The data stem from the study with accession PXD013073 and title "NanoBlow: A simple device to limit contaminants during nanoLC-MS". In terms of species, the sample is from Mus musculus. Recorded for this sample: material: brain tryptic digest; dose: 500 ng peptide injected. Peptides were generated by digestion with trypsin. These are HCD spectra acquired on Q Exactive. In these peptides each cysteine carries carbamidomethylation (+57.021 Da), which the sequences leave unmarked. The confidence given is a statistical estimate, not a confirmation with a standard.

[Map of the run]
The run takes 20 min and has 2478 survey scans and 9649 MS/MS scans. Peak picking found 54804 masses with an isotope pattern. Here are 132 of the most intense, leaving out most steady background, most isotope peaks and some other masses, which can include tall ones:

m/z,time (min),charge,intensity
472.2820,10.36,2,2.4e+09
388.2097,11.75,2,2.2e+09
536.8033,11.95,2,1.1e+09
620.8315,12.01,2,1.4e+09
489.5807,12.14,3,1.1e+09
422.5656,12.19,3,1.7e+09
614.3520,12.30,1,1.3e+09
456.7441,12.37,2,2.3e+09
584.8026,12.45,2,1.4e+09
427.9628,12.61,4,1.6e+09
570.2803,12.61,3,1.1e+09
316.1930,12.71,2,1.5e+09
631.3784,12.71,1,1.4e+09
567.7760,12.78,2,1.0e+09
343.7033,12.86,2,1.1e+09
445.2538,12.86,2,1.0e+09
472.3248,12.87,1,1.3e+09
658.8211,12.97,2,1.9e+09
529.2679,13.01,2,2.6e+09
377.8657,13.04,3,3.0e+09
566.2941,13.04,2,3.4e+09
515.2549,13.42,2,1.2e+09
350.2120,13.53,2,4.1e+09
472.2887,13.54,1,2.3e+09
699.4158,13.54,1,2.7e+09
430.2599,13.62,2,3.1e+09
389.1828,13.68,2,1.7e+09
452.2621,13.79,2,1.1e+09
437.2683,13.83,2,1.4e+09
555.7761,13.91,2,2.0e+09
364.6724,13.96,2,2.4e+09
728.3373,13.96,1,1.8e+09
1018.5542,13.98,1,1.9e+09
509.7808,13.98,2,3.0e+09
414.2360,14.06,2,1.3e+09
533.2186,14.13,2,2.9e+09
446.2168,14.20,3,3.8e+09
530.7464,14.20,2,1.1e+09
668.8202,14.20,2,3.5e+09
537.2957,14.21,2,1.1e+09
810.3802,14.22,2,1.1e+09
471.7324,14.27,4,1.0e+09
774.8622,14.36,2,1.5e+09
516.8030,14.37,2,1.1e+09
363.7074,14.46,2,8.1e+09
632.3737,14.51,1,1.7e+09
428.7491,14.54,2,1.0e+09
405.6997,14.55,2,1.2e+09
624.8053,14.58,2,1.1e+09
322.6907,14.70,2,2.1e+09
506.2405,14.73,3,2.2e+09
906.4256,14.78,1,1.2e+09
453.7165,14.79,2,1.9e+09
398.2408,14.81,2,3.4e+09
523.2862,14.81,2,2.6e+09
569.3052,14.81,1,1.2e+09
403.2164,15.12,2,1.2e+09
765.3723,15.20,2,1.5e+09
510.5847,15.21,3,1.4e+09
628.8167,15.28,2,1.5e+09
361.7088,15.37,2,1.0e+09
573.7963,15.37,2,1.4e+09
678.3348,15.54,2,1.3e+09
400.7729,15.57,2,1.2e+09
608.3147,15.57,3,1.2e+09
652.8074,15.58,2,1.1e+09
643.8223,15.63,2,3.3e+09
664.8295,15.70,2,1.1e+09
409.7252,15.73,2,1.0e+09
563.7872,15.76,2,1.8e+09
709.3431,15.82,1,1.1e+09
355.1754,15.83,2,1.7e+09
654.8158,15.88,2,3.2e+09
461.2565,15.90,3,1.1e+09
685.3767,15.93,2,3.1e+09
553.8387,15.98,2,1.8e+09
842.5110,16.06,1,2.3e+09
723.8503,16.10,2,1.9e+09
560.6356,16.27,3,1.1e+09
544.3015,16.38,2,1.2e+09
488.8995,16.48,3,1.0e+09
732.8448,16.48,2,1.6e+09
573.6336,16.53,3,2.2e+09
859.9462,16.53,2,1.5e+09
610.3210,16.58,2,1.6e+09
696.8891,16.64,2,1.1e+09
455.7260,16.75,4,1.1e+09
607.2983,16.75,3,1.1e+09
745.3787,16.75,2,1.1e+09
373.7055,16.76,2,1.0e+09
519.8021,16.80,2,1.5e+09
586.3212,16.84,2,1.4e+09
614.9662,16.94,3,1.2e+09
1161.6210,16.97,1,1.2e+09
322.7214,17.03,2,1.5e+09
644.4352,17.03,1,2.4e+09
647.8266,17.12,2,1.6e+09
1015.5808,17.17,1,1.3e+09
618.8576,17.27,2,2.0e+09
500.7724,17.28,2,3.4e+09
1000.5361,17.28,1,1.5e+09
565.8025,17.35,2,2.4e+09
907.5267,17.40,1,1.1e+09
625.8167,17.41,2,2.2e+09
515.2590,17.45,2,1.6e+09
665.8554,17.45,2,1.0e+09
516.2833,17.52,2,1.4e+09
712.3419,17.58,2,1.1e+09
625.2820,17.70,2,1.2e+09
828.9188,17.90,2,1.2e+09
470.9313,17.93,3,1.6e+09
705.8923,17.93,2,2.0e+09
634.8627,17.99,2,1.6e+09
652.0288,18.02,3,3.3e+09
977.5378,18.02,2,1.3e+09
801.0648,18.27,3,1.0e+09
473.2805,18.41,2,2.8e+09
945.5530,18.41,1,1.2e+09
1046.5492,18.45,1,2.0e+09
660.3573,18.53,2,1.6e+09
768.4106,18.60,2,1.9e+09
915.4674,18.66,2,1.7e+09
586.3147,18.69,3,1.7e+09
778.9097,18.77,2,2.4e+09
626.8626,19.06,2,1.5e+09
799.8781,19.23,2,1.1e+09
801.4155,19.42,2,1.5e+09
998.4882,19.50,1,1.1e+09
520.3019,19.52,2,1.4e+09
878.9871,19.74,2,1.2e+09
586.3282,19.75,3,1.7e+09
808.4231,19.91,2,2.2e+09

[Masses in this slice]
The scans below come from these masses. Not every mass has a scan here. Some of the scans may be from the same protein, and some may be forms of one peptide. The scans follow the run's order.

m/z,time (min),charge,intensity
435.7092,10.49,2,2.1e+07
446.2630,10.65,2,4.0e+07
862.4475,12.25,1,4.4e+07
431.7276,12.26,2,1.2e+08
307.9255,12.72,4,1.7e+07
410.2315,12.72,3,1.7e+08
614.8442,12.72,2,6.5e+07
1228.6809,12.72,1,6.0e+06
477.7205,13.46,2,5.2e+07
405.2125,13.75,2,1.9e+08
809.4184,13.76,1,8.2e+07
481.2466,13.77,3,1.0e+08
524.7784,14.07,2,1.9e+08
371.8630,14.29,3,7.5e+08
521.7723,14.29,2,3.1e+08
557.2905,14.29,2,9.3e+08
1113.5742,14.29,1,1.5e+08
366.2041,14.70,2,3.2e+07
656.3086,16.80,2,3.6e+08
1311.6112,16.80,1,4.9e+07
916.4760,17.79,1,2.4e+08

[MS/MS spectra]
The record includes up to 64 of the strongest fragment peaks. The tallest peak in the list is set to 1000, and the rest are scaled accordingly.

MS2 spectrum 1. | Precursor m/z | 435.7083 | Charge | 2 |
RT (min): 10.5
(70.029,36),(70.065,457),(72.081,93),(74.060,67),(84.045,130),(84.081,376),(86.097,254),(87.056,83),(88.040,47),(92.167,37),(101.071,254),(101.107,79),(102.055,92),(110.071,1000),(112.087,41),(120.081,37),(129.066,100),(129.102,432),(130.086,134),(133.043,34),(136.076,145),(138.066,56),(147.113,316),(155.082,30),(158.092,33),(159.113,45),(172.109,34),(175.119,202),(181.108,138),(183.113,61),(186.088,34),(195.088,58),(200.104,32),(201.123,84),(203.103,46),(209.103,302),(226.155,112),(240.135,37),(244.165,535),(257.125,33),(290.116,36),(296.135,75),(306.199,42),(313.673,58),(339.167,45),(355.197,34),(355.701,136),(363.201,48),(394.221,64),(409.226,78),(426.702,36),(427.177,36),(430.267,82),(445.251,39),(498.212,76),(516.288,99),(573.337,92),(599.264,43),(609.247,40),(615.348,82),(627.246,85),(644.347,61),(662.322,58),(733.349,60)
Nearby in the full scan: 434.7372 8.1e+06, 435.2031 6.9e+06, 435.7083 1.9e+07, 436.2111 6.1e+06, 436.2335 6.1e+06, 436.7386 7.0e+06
Top hit: HASMAEPK
Confidence: fairly high
Competing matches: none
Source protein: Beta-2-microglobulin (B2m, P01887)
Peak identities: y1 (147.11), y2 (244.17), y6 (662.32), y7 (733.35), b2 (209.10), b3 (296.14), b4 (427.18), b5 (498.21), y1-H2O (129.10), y1-NH3 (130.09), y2-H2O (226.16), y3-H2O (355.20), b6-H2O (609.25), a2 (181.11), precursor-H2O²⁺ (426.70), internal ASM (290.12), immonium P (70.07), immonium E-H2O (84.05), immonium K-NH3 (84.08), immonium K (101.11), immonium E (102.06), immonium H (110.07)

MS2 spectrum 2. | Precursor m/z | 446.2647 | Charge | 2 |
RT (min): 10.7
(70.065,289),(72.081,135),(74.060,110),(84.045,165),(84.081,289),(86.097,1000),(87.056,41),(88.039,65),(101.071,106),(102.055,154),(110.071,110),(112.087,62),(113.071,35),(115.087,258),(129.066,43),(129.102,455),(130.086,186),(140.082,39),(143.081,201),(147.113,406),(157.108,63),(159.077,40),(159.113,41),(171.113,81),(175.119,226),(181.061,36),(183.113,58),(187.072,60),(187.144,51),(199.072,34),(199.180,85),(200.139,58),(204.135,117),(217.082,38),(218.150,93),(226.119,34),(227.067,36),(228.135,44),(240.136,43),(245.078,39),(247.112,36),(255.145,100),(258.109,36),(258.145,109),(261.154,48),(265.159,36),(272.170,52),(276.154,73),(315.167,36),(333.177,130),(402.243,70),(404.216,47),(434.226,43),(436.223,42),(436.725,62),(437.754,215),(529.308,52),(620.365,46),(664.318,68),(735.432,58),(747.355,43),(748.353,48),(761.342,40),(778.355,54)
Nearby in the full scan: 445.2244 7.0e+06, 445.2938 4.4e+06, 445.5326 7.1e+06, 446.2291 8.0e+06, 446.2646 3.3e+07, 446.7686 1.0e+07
Top hit: RQVHVPR
Confidence: very low
Competing matches: RVQHVPR [very low]
Source protein: Immunoglobulin superfamily member 8 (Igsf8, Q8R366), if the peptide is right
Peak identities (first sequence): y1 (175.12), y2 (272.17), y6 (735.43), b4²⁺ (261.15), b5 (620.37), y1-H2O (157.11), y2-NH3 (255.15), precursor-NH3²⁺ (437.75), immonium P (70.07), immonium V (72.08), immonium Q-NH3 (84.05), immonium Q (101.07), immonium H (110.07), immonium R-NH3 (112.09)

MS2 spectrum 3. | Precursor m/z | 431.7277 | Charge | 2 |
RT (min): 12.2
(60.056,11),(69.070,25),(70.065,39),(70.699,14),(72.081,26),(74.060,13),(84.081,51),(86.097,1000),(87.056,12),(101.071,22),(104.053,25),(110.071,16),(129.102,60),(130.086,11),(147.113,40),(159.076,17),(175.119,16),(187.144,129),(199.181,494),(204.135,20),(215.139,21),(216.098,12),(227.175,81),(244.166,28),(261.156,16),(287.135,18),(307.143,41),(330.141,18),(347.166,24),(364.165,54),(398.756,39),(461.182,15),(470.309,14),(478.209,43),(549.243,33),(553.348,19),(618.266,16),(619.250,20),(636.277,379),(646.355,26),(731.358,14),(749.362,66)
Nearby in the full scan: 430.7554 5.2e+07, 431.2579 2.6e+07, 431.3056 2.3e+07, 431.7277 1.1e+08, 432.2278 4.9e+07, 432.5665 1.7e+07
Top hit: IISANGCK
Confidence: high
Competing matches: none
Source protein: Sodium/potassium-transporting ATPase subunit alpha-1 (Atp1a1, Q8VDN2)
Peak identities: y1 (147.11), y2 (307.14), y3 (364.17), y4 (478.21), y5 (549.24), y6 (636.28), y7 (749.36), b2 (227.18), y1-H2O (129.10), y1-NH3 (130.09), y4-NH3 (461.18), y6-H2O (618.27), y6-NH3 (619.25), y7-H2O (731.36), a2 (199.18), internal SA (159.08), internal SANG (330.14), immonium K-NH3 (84.08), immonium L/I (86.10), immonium N (87.06)

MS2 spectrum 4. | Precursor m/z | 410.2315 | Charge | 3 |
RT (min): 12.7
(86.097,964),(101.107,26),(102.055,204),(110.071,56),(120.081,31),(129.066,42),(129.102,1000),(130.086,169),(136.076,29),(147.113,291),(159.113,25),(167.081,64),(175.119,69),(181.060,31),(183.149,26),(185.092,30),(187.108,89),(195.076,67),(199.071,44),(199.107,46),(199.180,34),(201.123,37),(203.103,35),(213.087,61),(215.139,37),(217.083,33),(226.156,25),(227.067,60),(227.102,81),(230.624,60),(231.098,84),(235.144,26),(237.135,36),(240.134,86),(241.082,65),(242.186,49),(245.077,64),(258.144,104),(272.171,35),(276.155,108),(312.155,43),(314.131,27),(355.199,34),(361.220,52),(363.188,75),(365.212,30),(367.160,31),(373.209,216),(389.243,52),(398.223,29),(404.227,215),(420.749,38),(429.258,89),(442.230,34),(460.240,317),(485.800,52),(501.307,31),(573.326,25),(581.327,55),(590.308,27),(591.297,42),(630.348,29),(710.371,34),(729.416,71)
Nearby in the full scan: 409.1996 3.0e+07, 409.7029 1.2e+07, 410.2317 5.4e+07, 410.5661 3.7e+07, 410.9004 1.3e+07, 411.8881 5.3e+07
Top hit: EEIKVEKPEK
Confidence: high
Competing matches: none
Source protein: Neurofilament medium polypeptide (Nefm, P08553)
Peak identities: y1 (147.11), y2 (276.16), y3 (373.21), y3²⁺ (187.11), y4 (501.31), y5 (630.35), y6 (729.42), y6²⁺ (365.21), y7²⁺ (429.26), y8²⁺ (485.80), y1-H2O (129.10), y1-NH3 (130.09), y2-H2O (258.14), y3-H2O (355.20), y7-NH3²⁺ (420.75), b2-H2O (241.08), b5-H2O (581.33), b6-H2O (710.37), a1 (102.06), a2 (231.10), precursor-H2O³⁺ (404.23), internal PE-CO (199.11), internal KP (226.16), internal PE (227.10), internal IK (242.19), immonium L/I (86.10), immonium K (101.11)

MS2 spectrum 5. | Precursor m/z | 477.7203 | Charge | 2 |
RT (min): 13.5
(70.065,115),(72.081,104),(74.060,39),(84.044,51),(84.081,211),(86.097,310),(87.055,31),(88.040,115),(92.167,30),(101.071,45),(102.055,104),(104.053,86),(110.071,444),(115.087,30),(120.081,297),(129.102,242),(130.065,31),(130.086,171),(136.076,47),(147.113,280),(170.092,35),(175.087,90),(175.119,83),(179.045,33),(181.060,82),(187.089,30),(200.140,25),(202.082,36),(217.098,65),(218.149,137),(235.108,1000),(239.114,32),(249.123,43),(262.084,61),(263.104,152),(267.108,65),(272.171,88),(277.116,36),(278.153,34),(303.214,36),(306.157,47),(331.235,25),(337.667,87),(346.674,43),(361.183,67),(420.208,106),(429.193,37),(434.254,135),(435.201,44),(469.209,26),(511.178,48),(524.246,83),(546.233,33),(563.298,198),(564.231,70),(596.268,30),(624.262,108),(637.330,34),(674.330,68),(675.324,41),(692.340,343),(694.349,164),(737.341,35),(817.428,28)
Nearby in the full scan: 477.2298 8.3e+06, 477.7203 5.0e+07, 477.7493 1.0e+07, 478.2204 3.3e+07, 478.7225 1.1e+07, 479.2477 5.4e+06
Top hit: DFEEMRK
Confidence: fairly high
Competing matches: none
Peak identities: y1 (147.11), y2 (303.21), y3 (434.25), y4 (563.30), y5 (692.34), y5²⁺ (346.67), y6²⁺ (420.21), b2 (263.10), y1-H2O (129.10), y1-NH3 (130.09), y5-H2O (674.33), y5-H2O²⁺ (337.67), a1 (88.04), a2 (235.11), precursor-NH3²⁺ (469.21), internal FE-CO (249.12), internal FE (277.12), internal EEMR (546.23), immonium E-H2O (84.04), immonium K-NH3 (84.08), immonium E (102.06), immonium M (104.05), immonium F (120.08)

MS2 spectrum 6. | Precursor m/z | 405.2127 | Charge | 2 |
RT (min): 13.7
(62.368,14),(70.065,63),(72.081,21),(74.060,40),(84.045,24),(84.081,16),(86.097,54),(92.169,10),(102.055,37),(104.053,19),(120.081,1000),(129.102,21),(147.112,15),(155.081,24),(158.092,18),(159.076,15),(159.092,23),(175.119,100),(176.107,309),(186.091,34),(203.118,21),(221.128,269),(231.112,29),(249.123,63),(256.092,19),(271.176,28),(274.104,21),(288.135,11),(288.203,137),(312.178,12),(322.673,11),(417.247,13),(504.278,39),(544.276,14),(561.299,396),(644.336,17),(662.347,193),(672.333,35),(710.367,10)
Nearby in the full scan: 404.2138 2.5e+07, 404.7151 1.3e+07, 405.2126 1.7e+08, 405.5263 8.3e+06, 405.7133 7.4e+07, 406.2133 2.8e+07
Top hit: FTGSEIR
Confidence: high
Competing matches: none
Source protein: Cytochrome b-c1 complex subunit 1, mitochondrial (Uqcrc1, Q9CZ13) (or a close relative)
Peak identities: y1 (175.12), y2 (288.20), y3 (417.25), y4 (504.28), y5 (561.30), y6 (662.35), b2 (249.12), y1-NH3 (158.09), y2-NH3 (271.18), y5-NH3 (544.28), y6-H2O (644.34), y6-H2O²⁺ (322.67), b2-H2O (231.11), b3-H2O (288.14), a2 (221.13), internal TG (159.08), internal GSE-H2O (256.09), internal GSE (274.10), immonium T (74.06), immonium E-H2O (84.05), immonium L/I (86.10), immonium E (102.06), immonium F (120.08)

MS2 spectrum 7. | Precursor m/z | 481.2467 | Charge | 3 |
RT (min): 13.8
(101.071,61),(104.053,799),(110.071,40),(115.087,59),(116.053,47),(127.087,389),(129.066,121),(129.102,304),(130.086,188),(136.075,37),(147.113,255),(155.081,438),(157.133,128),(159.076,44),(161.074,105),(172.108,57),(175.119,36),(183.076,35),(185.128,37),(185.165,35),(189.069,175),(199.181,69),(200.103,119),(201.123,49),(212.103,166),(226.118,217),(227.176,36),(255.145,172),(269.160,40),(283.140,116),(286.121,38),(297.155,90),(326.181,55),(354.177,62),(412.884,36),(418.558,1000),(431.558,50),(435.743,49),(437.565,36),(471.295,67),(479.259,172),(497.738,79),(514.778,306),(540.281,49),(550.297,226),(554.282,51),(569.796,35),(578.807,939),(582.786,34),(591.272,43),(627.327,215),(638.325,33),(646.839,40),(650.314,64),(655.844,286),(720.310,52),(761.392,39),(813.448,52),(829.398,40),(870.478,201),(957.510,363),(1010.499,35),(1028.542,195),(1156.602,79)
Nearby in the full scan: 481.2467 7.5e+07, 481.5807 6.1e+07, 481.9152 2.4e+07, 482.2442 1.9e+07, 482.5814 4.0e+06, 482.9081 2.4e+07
Top hit: MGPGAASGGERPNLK
Confidence: high
Competing matches: none
Source protein: Ras-related protein Rab-1B (Rab1b, Q9D1G1)
Peak identities: y1 (147.11), y4 (471.30), y8 (870.48), y8²⁺ (435.74), y9 (957.51), y9²⁺ (479.26), y10 (1028.54), y10²⁺ (514.78), y11²⁺ (550.30), y12 (1156.60), y12²⁺ (578.81), y13²⁺ (627.33), y13³⁺ (418.56), y14²⁺ (655.84), y14³⁺ (437.57), b2 (189.07), b3 (286.12), y1-H2O (129.10), y1-NH3 (130.09), y12-H2O²⁺ (569.80), y14-H2O²⁺ (646.84), a2 (161.07), internal GA-CO (101.07), internal GP-CO (127.09), internal GA (129.07), internal GP (155.08), internal AS (159.08), internal GAA (200.10), internal PN (212.10), internal PGA (226.12), internal GPGA (283.14), internal PGAA (297.16), immonium M (104.05)

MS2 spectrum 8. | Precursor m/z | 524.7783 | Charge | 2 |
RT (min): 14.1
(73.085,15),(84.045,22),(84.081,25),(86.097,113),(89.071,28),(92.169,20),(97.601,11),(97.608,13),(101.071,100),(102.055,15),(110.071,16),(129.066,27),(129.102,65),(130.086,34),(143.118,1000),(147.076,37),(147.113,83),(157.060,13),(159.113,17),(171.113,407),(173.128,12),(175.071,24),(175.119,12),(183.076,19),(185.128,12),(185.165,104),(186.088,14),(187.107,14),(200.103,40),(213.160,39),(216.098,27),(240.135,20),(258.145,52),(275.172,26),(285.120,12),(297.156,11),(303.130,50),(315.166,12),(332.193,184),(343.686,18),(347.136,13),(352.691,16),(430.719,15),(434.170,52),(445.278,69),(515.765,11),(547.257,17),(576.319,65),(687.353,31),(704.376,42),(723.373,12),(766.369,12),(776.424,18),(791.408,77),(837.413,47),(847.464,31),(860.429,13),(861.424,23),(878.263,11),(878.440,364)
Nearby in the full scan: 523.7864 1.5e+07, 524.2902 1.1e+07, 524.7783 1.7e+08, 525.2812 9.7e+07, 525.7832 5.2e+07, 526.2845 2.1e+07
Top hit: AVSSQMIGQK
Confidence: high
Competing matches: none
Source protein: Succinate--CoA ligase [ADP-forming] subunit beta, mitochondrial (Sucla2, Q9Z2I9)
Peak identities: y1 (147.11), y2 (275.17), y3 (332.19), y4 (445.28), y5 (576.32), y6 (704.38), y6²⁺ (352.69), y7 (791.41), y8 (878.44), b2 (171.11), b3 (258.15), y1-H2O (129.10), y1-NH3 (130.09), y3-NH3 (315.17), y6-NH3 (687.35), y8-H2O (860.43), y8-H2O²⁺ (430.72), b3-H2O (240.14), a2 (143.12), internal SS-CO (147.08), internal SS-H2O (157.06), internal VS-CO (159.11), internal SS (175.07), internal GQ (186.09), internal VS (187.11), internal SQ (216.10), internal SSQ-H2O (285.12), internal SSQ (303.13), internal SQM (347.14), internal SSQM (434.17), immonium Q-NH3 (84.05), immonium K-NH3 (84.08), immonium L/I (86.10), immonium Q (101.07)

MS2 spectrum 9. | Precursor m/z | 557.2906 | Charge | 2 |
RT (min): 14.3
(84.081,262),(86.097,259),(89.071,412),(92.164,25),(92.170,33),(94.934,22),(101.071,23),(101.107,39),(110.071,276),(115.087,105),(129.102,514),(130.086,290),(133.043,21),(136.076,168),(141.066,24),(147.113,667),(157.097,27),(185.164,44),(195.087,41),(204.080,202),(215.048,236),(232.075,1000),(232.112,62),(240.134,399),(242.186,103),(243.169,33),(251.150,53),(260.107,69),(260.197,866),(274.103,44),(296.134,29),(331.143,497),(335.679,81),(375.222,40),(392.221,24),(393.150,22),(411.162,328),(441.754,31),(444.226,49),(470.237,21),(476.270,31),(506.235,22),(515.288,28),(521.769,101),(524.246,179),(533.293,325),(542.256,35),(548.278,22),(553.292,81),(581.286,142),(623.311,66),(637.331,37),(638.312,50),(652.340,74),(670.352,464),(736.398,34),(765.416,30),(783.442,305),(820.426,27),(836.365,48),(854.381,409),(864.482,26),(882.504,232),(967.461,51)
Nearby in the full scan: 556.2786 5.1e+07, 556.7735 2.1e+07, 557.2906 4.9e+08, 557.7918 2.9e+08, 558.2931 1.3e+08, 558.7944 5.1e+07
Top hit: ACVIHGTDLK
Confidence: high
Competing matches: none
Source protein: Sodium/potassium-transporting ATPase subunit alpha-3 (Atp1a3, Q6PIC6)
Peak identities: y1 (147.11), y2 (260.20), y3 (375.22), y4 (476.27), y5 (533.29), y6 (670.35), y6²⁺ (335.68), y7 (783.44), y7²⁺ (392.22), y8 (882.50), y8²⁺ (441.75), y9²⁺ (521.77), b2 (232.08), b3 (331.14), b4 (444.23), b5 (581.29), b6 (638.31), b8 (854.38), b9 (967.46), y1-H2O (129.10), y1-NH3 (130.09), y2-H2O (242.19), y2-NH3 (243.17), y6-H2O (652.34), b8-H2O (836.37), a2 (204.08), a5 (553.29), internal HG (195.09), internal CV-CO (232.11), internal IH (251.15), internal CV (260.11), internal GTD (274.10), internal HGT (296.13), internal HGTD (411.16), immonium K-NH3 (84.08), immonium L/I (86.10), immonium K (101.11), immonium H (110.07), immonium C(cam) (133.04)

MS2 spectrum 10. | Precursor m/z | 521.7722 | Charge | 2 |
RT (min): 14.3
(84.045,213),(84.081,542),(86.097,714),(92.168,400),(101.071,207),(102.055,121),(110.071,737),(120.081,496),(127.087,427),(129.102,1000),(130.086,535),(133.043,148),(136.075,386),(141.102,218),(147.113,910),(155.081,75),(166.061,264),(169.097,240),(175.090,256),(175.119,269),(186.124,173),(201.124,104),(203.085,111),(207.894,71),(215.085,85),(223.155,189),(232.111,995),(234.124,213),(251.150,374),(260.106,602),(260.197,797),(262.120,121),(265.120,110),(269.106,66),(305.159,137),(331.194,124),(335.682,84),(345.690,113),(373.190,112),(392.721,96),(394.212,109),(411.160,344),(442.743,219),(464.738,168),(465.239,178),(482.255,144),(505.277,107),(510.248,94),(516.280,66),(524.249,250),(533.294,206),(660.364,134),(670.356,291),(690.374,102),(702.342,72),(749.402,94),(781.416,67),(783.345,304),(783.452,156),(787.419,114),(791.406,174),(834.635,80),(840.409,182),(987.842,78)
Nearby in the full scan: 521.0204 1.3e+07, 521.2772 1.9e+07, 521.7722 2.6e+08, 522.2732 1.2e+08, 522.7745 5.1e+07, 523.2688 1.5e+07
Compared with scan 9, this peptide measures about 71.04 Da lighter. The two peak together, so the shorter may have broken off the longer in the ion source. Recurring here: that scan's y1, y2, y5, y6 and y6²⁺. Shifted by that mass: that scan's b3 to 260.11 (b2 here), b4 to 373.19 (b3 here), b5 to 510.25 (b4 here), b8 to 783.35 (b7 here).
Top hit: CVIHGTDLK
Confidence: fairly high
Competing matches: none
Source protein: Sodium/potassium-transporting ATPase subunit alpha-3 (Atp1a3, Q6PIC6)
Peak identities: y1 (147.11), y2 (260.20), y5 (533.29), y6 (670.36), y6²⁺ (335.68), b2 (260.11), b3 (373.19), b4 (510.25), b7 (783.35), y1-H2O (129.10), y1-NH3 (130.09), a1 (133.04), a2 (232.11), a4 (482.26), internal IH-CO (223.16), internal IH (251.15), internal HGTD (411.16), immonium K-NH3 (84.08), immonium L/I (86.10), immonium H (110.07)

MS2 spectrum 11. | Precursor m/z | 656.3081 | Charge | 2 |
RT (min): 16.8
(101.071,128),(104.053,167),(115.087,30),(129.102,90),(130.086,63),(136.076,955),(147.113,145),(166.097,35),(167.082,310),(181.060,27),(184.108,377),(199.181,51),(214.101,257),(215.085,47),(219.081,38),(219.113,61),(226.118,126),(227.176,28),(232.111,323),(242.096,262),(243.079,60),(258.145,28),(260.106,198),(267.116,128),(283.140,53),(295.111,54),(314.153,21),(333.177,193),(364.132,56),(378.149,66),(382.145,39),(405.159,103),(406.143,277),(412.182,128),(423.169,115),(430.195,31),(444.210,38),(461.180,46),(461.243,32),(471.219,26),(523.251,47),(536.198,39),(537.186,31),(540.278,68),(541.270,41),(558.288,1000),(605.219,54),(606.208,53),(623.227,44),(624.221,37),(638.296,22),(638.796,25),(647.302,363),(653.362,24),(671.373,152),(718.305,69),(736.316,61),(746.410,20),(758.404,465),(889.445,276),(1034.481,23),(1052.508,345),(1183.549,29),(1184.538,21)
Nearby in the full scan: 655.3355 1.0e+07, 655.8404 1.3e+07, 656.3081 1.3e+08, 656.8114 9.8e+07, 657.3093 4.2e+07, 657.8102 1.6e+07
Top hit: QMYMSLPQGEK
Confidence: high
Competing matches: none
Source protein: Glutamine synthetase (Glul, P15105)
Peak identities: y1 (147.11), y3 (333.18), y5 (558.29), y6 (671.37), y7 (758.40), y8 (889.45), y9 (1052.51), y10 (1183.55), b2 (260.11), b3 (423.17), y1-H2O (129.10), y1-NH3 (130.09), y2-H2O (258.15), y4-NH3 (444.21), y5-H2O (540.28), y6-H2O (653.36), b2-H2O (242.10), b2-NH3 (243.08), b3-H2O (405.16), b3-NH3 (406.14), b4-H2O (536.20), b4-NH3 (537.19), b5-H2O (623.23), b5-NH3 (624.22), b6-H2O (736.32), a1 (101.07), a2 (232.11), precursor-H2O²⁺ (647.30), internal MS (219.08), internal PQ (226.12), internal MY-CO (267.12), internal PQG (283.14), internal MY (295.11), internal YMS-H2O (364.13), internal YMS (382.15), internal PQGE (412.18), immonium M (104.05), immonium Y (136.08)

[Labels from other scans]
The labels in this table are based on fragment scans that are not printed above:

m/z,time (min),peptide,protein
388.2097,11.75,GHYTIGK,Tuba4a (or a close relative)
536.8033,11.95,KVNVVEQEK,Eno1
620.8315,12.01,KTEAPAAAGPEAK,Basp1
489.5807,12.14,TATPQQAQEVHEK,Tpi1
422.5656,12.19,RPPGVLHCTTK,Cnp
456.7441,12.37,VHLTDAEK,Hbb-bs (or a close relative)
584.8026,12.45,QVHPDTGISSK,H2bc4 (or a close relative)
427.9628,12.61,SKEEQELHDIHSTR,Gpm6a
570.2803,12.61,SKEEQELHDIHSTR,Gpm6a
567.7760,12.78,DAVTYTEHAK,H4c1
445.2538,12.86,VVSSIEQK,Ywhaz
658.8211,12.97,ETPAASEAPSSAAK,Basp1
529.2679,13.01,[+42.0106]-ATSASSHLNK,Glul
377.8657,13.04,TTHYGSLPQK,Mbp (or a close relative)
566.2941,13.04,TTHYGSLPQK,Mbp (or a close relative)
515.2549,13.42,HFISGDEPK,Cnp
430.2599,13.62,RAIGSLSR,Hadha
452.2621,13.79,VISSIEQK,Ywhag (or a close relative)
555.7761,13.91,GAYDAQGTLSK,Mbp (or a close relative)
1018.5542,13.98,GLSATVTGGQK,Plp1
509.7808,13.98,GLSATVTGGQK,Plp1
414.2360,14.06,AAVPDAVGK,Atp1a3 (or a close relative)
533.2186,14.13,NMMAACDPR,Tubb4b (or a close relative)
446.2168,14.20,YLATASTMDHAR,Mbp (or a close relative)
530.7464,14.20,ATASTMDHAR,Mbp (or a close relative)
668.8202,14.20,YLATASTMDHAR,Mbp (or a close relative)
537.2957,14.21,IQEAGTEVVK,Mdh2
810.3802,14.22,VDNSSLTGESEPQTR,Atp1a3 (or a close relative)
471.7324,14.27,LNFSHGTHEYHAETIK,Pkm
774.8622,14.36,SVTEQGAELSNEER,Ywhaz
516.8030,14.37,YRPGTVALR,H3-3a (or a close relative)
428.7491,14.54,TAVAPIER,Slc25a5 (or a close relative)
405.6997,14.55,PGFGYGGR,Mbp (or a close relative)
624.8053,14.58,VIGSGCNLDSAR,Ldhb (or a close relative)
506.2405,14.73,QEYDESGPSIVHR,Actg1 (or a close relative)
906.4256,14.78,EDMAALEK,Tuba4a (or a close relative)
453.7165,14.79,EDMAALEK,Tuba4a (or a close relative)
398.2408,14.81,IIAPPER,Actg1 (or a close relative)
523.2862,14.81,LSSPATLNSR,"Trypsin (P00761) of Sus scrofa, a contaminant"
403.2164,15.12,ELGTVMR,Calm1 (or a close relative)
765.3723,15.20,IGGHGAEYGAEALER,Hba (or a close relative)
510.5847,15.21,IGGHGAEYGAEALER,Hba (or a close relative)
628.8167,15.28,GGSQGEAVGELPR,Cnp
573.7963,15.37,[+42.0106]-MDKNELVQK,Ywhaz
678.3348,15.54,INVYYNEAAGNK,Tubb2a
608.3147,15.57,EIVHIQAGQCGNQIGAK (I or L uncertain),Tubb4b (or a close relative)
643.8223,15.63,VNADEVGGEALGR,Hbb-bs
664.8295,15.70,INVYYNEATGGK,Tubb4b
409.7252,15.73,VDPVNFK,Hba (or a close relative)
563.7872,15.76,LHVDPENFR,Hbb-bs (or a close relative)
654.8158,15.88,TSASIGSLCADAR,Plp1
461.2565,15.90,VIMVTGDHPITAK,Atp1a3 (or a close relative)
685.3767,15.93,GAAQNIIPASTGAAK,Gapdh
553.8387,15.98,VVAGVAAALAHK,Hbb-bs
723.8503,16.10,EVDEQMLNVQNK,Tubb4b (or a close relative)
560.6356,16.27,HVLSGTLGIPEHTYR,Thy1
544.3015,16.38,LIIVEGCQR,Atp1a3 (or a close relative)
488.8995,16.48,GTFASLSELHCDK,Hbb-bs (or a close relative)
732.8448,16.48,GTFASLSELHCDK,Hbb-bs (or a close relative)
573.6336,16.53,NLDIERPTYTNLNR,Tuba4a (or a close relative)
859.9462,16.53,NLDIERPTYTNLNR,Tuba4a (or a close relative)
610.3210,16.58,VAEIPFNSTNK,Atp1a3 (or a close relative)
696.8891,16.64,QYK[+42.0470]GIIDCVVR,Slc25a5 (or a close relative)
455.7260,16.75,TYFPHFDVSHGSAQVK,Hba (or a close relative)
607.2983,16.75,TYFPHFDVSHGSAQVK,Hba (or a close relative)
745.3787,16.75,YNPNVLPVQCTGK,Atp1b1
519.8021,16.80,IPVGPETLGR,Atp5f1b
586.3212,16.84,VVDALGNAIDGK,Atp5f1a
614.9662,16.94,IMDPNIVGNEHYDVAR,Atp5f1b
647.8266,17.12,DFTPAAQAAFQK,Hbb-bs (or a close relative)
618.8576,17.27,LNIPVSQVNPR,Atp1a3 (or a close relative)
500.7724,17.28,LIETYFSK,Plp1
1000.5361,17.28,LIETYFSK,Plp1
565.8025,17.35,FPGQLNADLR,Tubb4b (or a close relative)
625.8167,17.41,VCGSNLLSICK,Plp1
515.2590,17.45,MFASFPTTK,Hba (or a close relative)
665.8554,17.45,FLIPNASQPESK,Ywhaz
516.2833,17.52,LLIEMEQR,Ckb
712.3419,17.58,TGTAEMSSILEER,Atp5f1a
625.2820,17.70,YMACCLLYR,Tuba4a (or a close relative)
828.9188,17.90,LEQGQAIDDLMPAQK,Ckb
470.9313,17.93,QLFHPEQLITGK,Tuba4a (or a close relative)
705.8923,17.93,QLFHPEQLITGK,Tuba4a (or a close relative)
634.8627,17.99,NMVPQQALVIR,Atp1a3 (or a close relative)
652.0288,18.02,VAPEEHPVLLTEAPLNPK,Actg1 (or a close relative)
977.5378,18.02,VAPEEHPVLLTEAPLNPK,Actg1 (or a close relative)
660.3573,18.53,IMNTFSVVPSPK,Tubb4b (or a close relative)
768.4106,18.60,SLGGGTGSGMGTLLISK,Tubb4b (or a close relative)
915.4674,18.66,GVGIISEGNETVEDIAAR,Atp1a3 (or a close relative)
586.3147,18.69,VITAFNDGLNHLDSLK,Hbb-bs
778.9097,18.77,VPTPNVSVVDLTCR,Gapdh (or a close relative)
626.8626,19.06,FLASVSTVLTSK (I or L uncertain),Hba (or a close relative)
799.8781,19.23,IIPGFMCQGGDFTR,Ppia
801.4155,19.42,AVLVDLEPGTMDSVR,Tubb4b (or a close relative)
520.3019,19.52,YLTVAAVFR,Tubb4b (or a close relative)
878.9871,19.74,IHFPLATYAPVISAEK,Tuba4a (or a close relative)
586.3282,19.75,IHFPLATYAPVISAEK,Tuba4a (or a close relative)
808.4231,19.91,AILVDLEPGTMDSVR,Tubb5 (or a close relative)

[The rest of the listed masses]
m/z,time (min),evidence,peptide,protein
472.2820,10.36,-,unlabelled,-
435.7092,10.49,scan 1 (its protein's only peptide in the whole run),HASMAEPK,B2m (rests on one peptide)
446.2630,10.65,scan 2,RQVHVPR (only a guess),"Igsf8, if the peptide is right"
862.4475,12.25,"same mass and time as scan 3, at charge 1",IISANGCK,Atp1a1
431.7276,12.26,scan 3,IISANGCK,Atp1a1
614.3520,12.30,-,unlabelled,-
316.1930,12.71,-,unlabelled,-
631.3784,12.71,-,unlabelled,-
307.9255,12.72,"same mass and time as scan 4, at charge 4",EEIKVEKPEK,Nefm
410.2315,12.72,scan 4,EEIKVEKPEK,Nefm
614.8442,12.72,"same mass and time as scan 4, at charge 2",EEIKVEKPEK,Nefm
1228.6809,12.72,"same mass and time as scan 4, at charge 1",EEIKVEKPEK,Nefm
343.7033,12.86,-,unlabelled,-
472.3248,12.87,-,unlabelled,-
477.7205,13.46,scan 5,DFEEMRK,-
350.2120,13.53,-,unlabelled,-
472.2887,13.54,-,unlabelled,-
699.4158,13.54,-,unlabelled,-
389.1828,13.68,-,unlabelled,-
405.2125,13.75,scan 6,FTGSEIR,Uqcrc1 (or a close relative)
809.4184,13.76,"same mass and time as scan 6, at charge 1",FTGSEIR,Uqcrc1 (or a close relative)
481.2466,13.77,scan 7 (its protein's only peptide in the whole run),MGPGAASGGERPNLK,Rab1b (rests on one peptide)
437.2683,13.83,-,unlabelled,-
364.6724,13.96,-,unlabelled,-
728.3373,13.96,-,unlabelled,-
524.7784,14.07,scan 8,AVSSQMIGQK,Sucla2
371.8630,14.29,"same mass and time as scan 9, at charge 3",ACVIHGTDLK,Atp1a3
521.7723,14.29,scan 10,CVIHGTDLK,Atp1a3
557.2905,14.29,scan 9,ACVIHGTDLK,Atp1a3
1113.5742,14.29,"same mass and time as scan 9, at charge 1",ACVIHGTDLK,Atp1a3
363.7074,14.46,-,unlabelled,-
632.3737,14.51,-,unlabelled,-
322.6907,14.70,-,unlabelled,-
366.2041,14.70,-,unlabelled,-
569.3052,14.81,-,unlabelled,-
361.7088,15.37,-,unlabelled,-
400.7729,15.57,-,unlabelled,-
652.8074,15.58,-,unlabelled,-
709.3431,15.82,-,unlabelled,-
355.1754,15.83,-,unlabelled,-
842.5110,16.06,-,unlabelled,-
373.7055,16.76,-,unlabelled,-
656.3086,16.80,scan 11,QMYMSLPQGEK,Glul
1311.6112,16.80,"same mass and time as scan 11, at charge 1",QMYMSLPQGEK,Glul
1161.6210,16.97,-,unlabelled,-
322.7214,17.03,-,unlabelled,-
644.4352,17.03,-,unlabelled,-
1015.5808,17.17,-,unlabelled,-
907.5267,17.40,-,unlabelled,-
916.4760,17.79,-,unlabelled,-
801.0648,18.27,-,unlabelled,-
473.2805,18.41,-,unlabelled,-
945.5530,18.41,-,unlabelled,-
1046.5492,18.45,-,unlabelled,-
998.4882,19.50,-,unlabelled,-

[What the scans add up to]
- Scans 9 and 10: 2 peptides of Sodium/potassium-transporting ATPase subunit alpha-3 (Atp1a3, Q6PIC6). These scans cover residues 652-661 of its 1013 residues.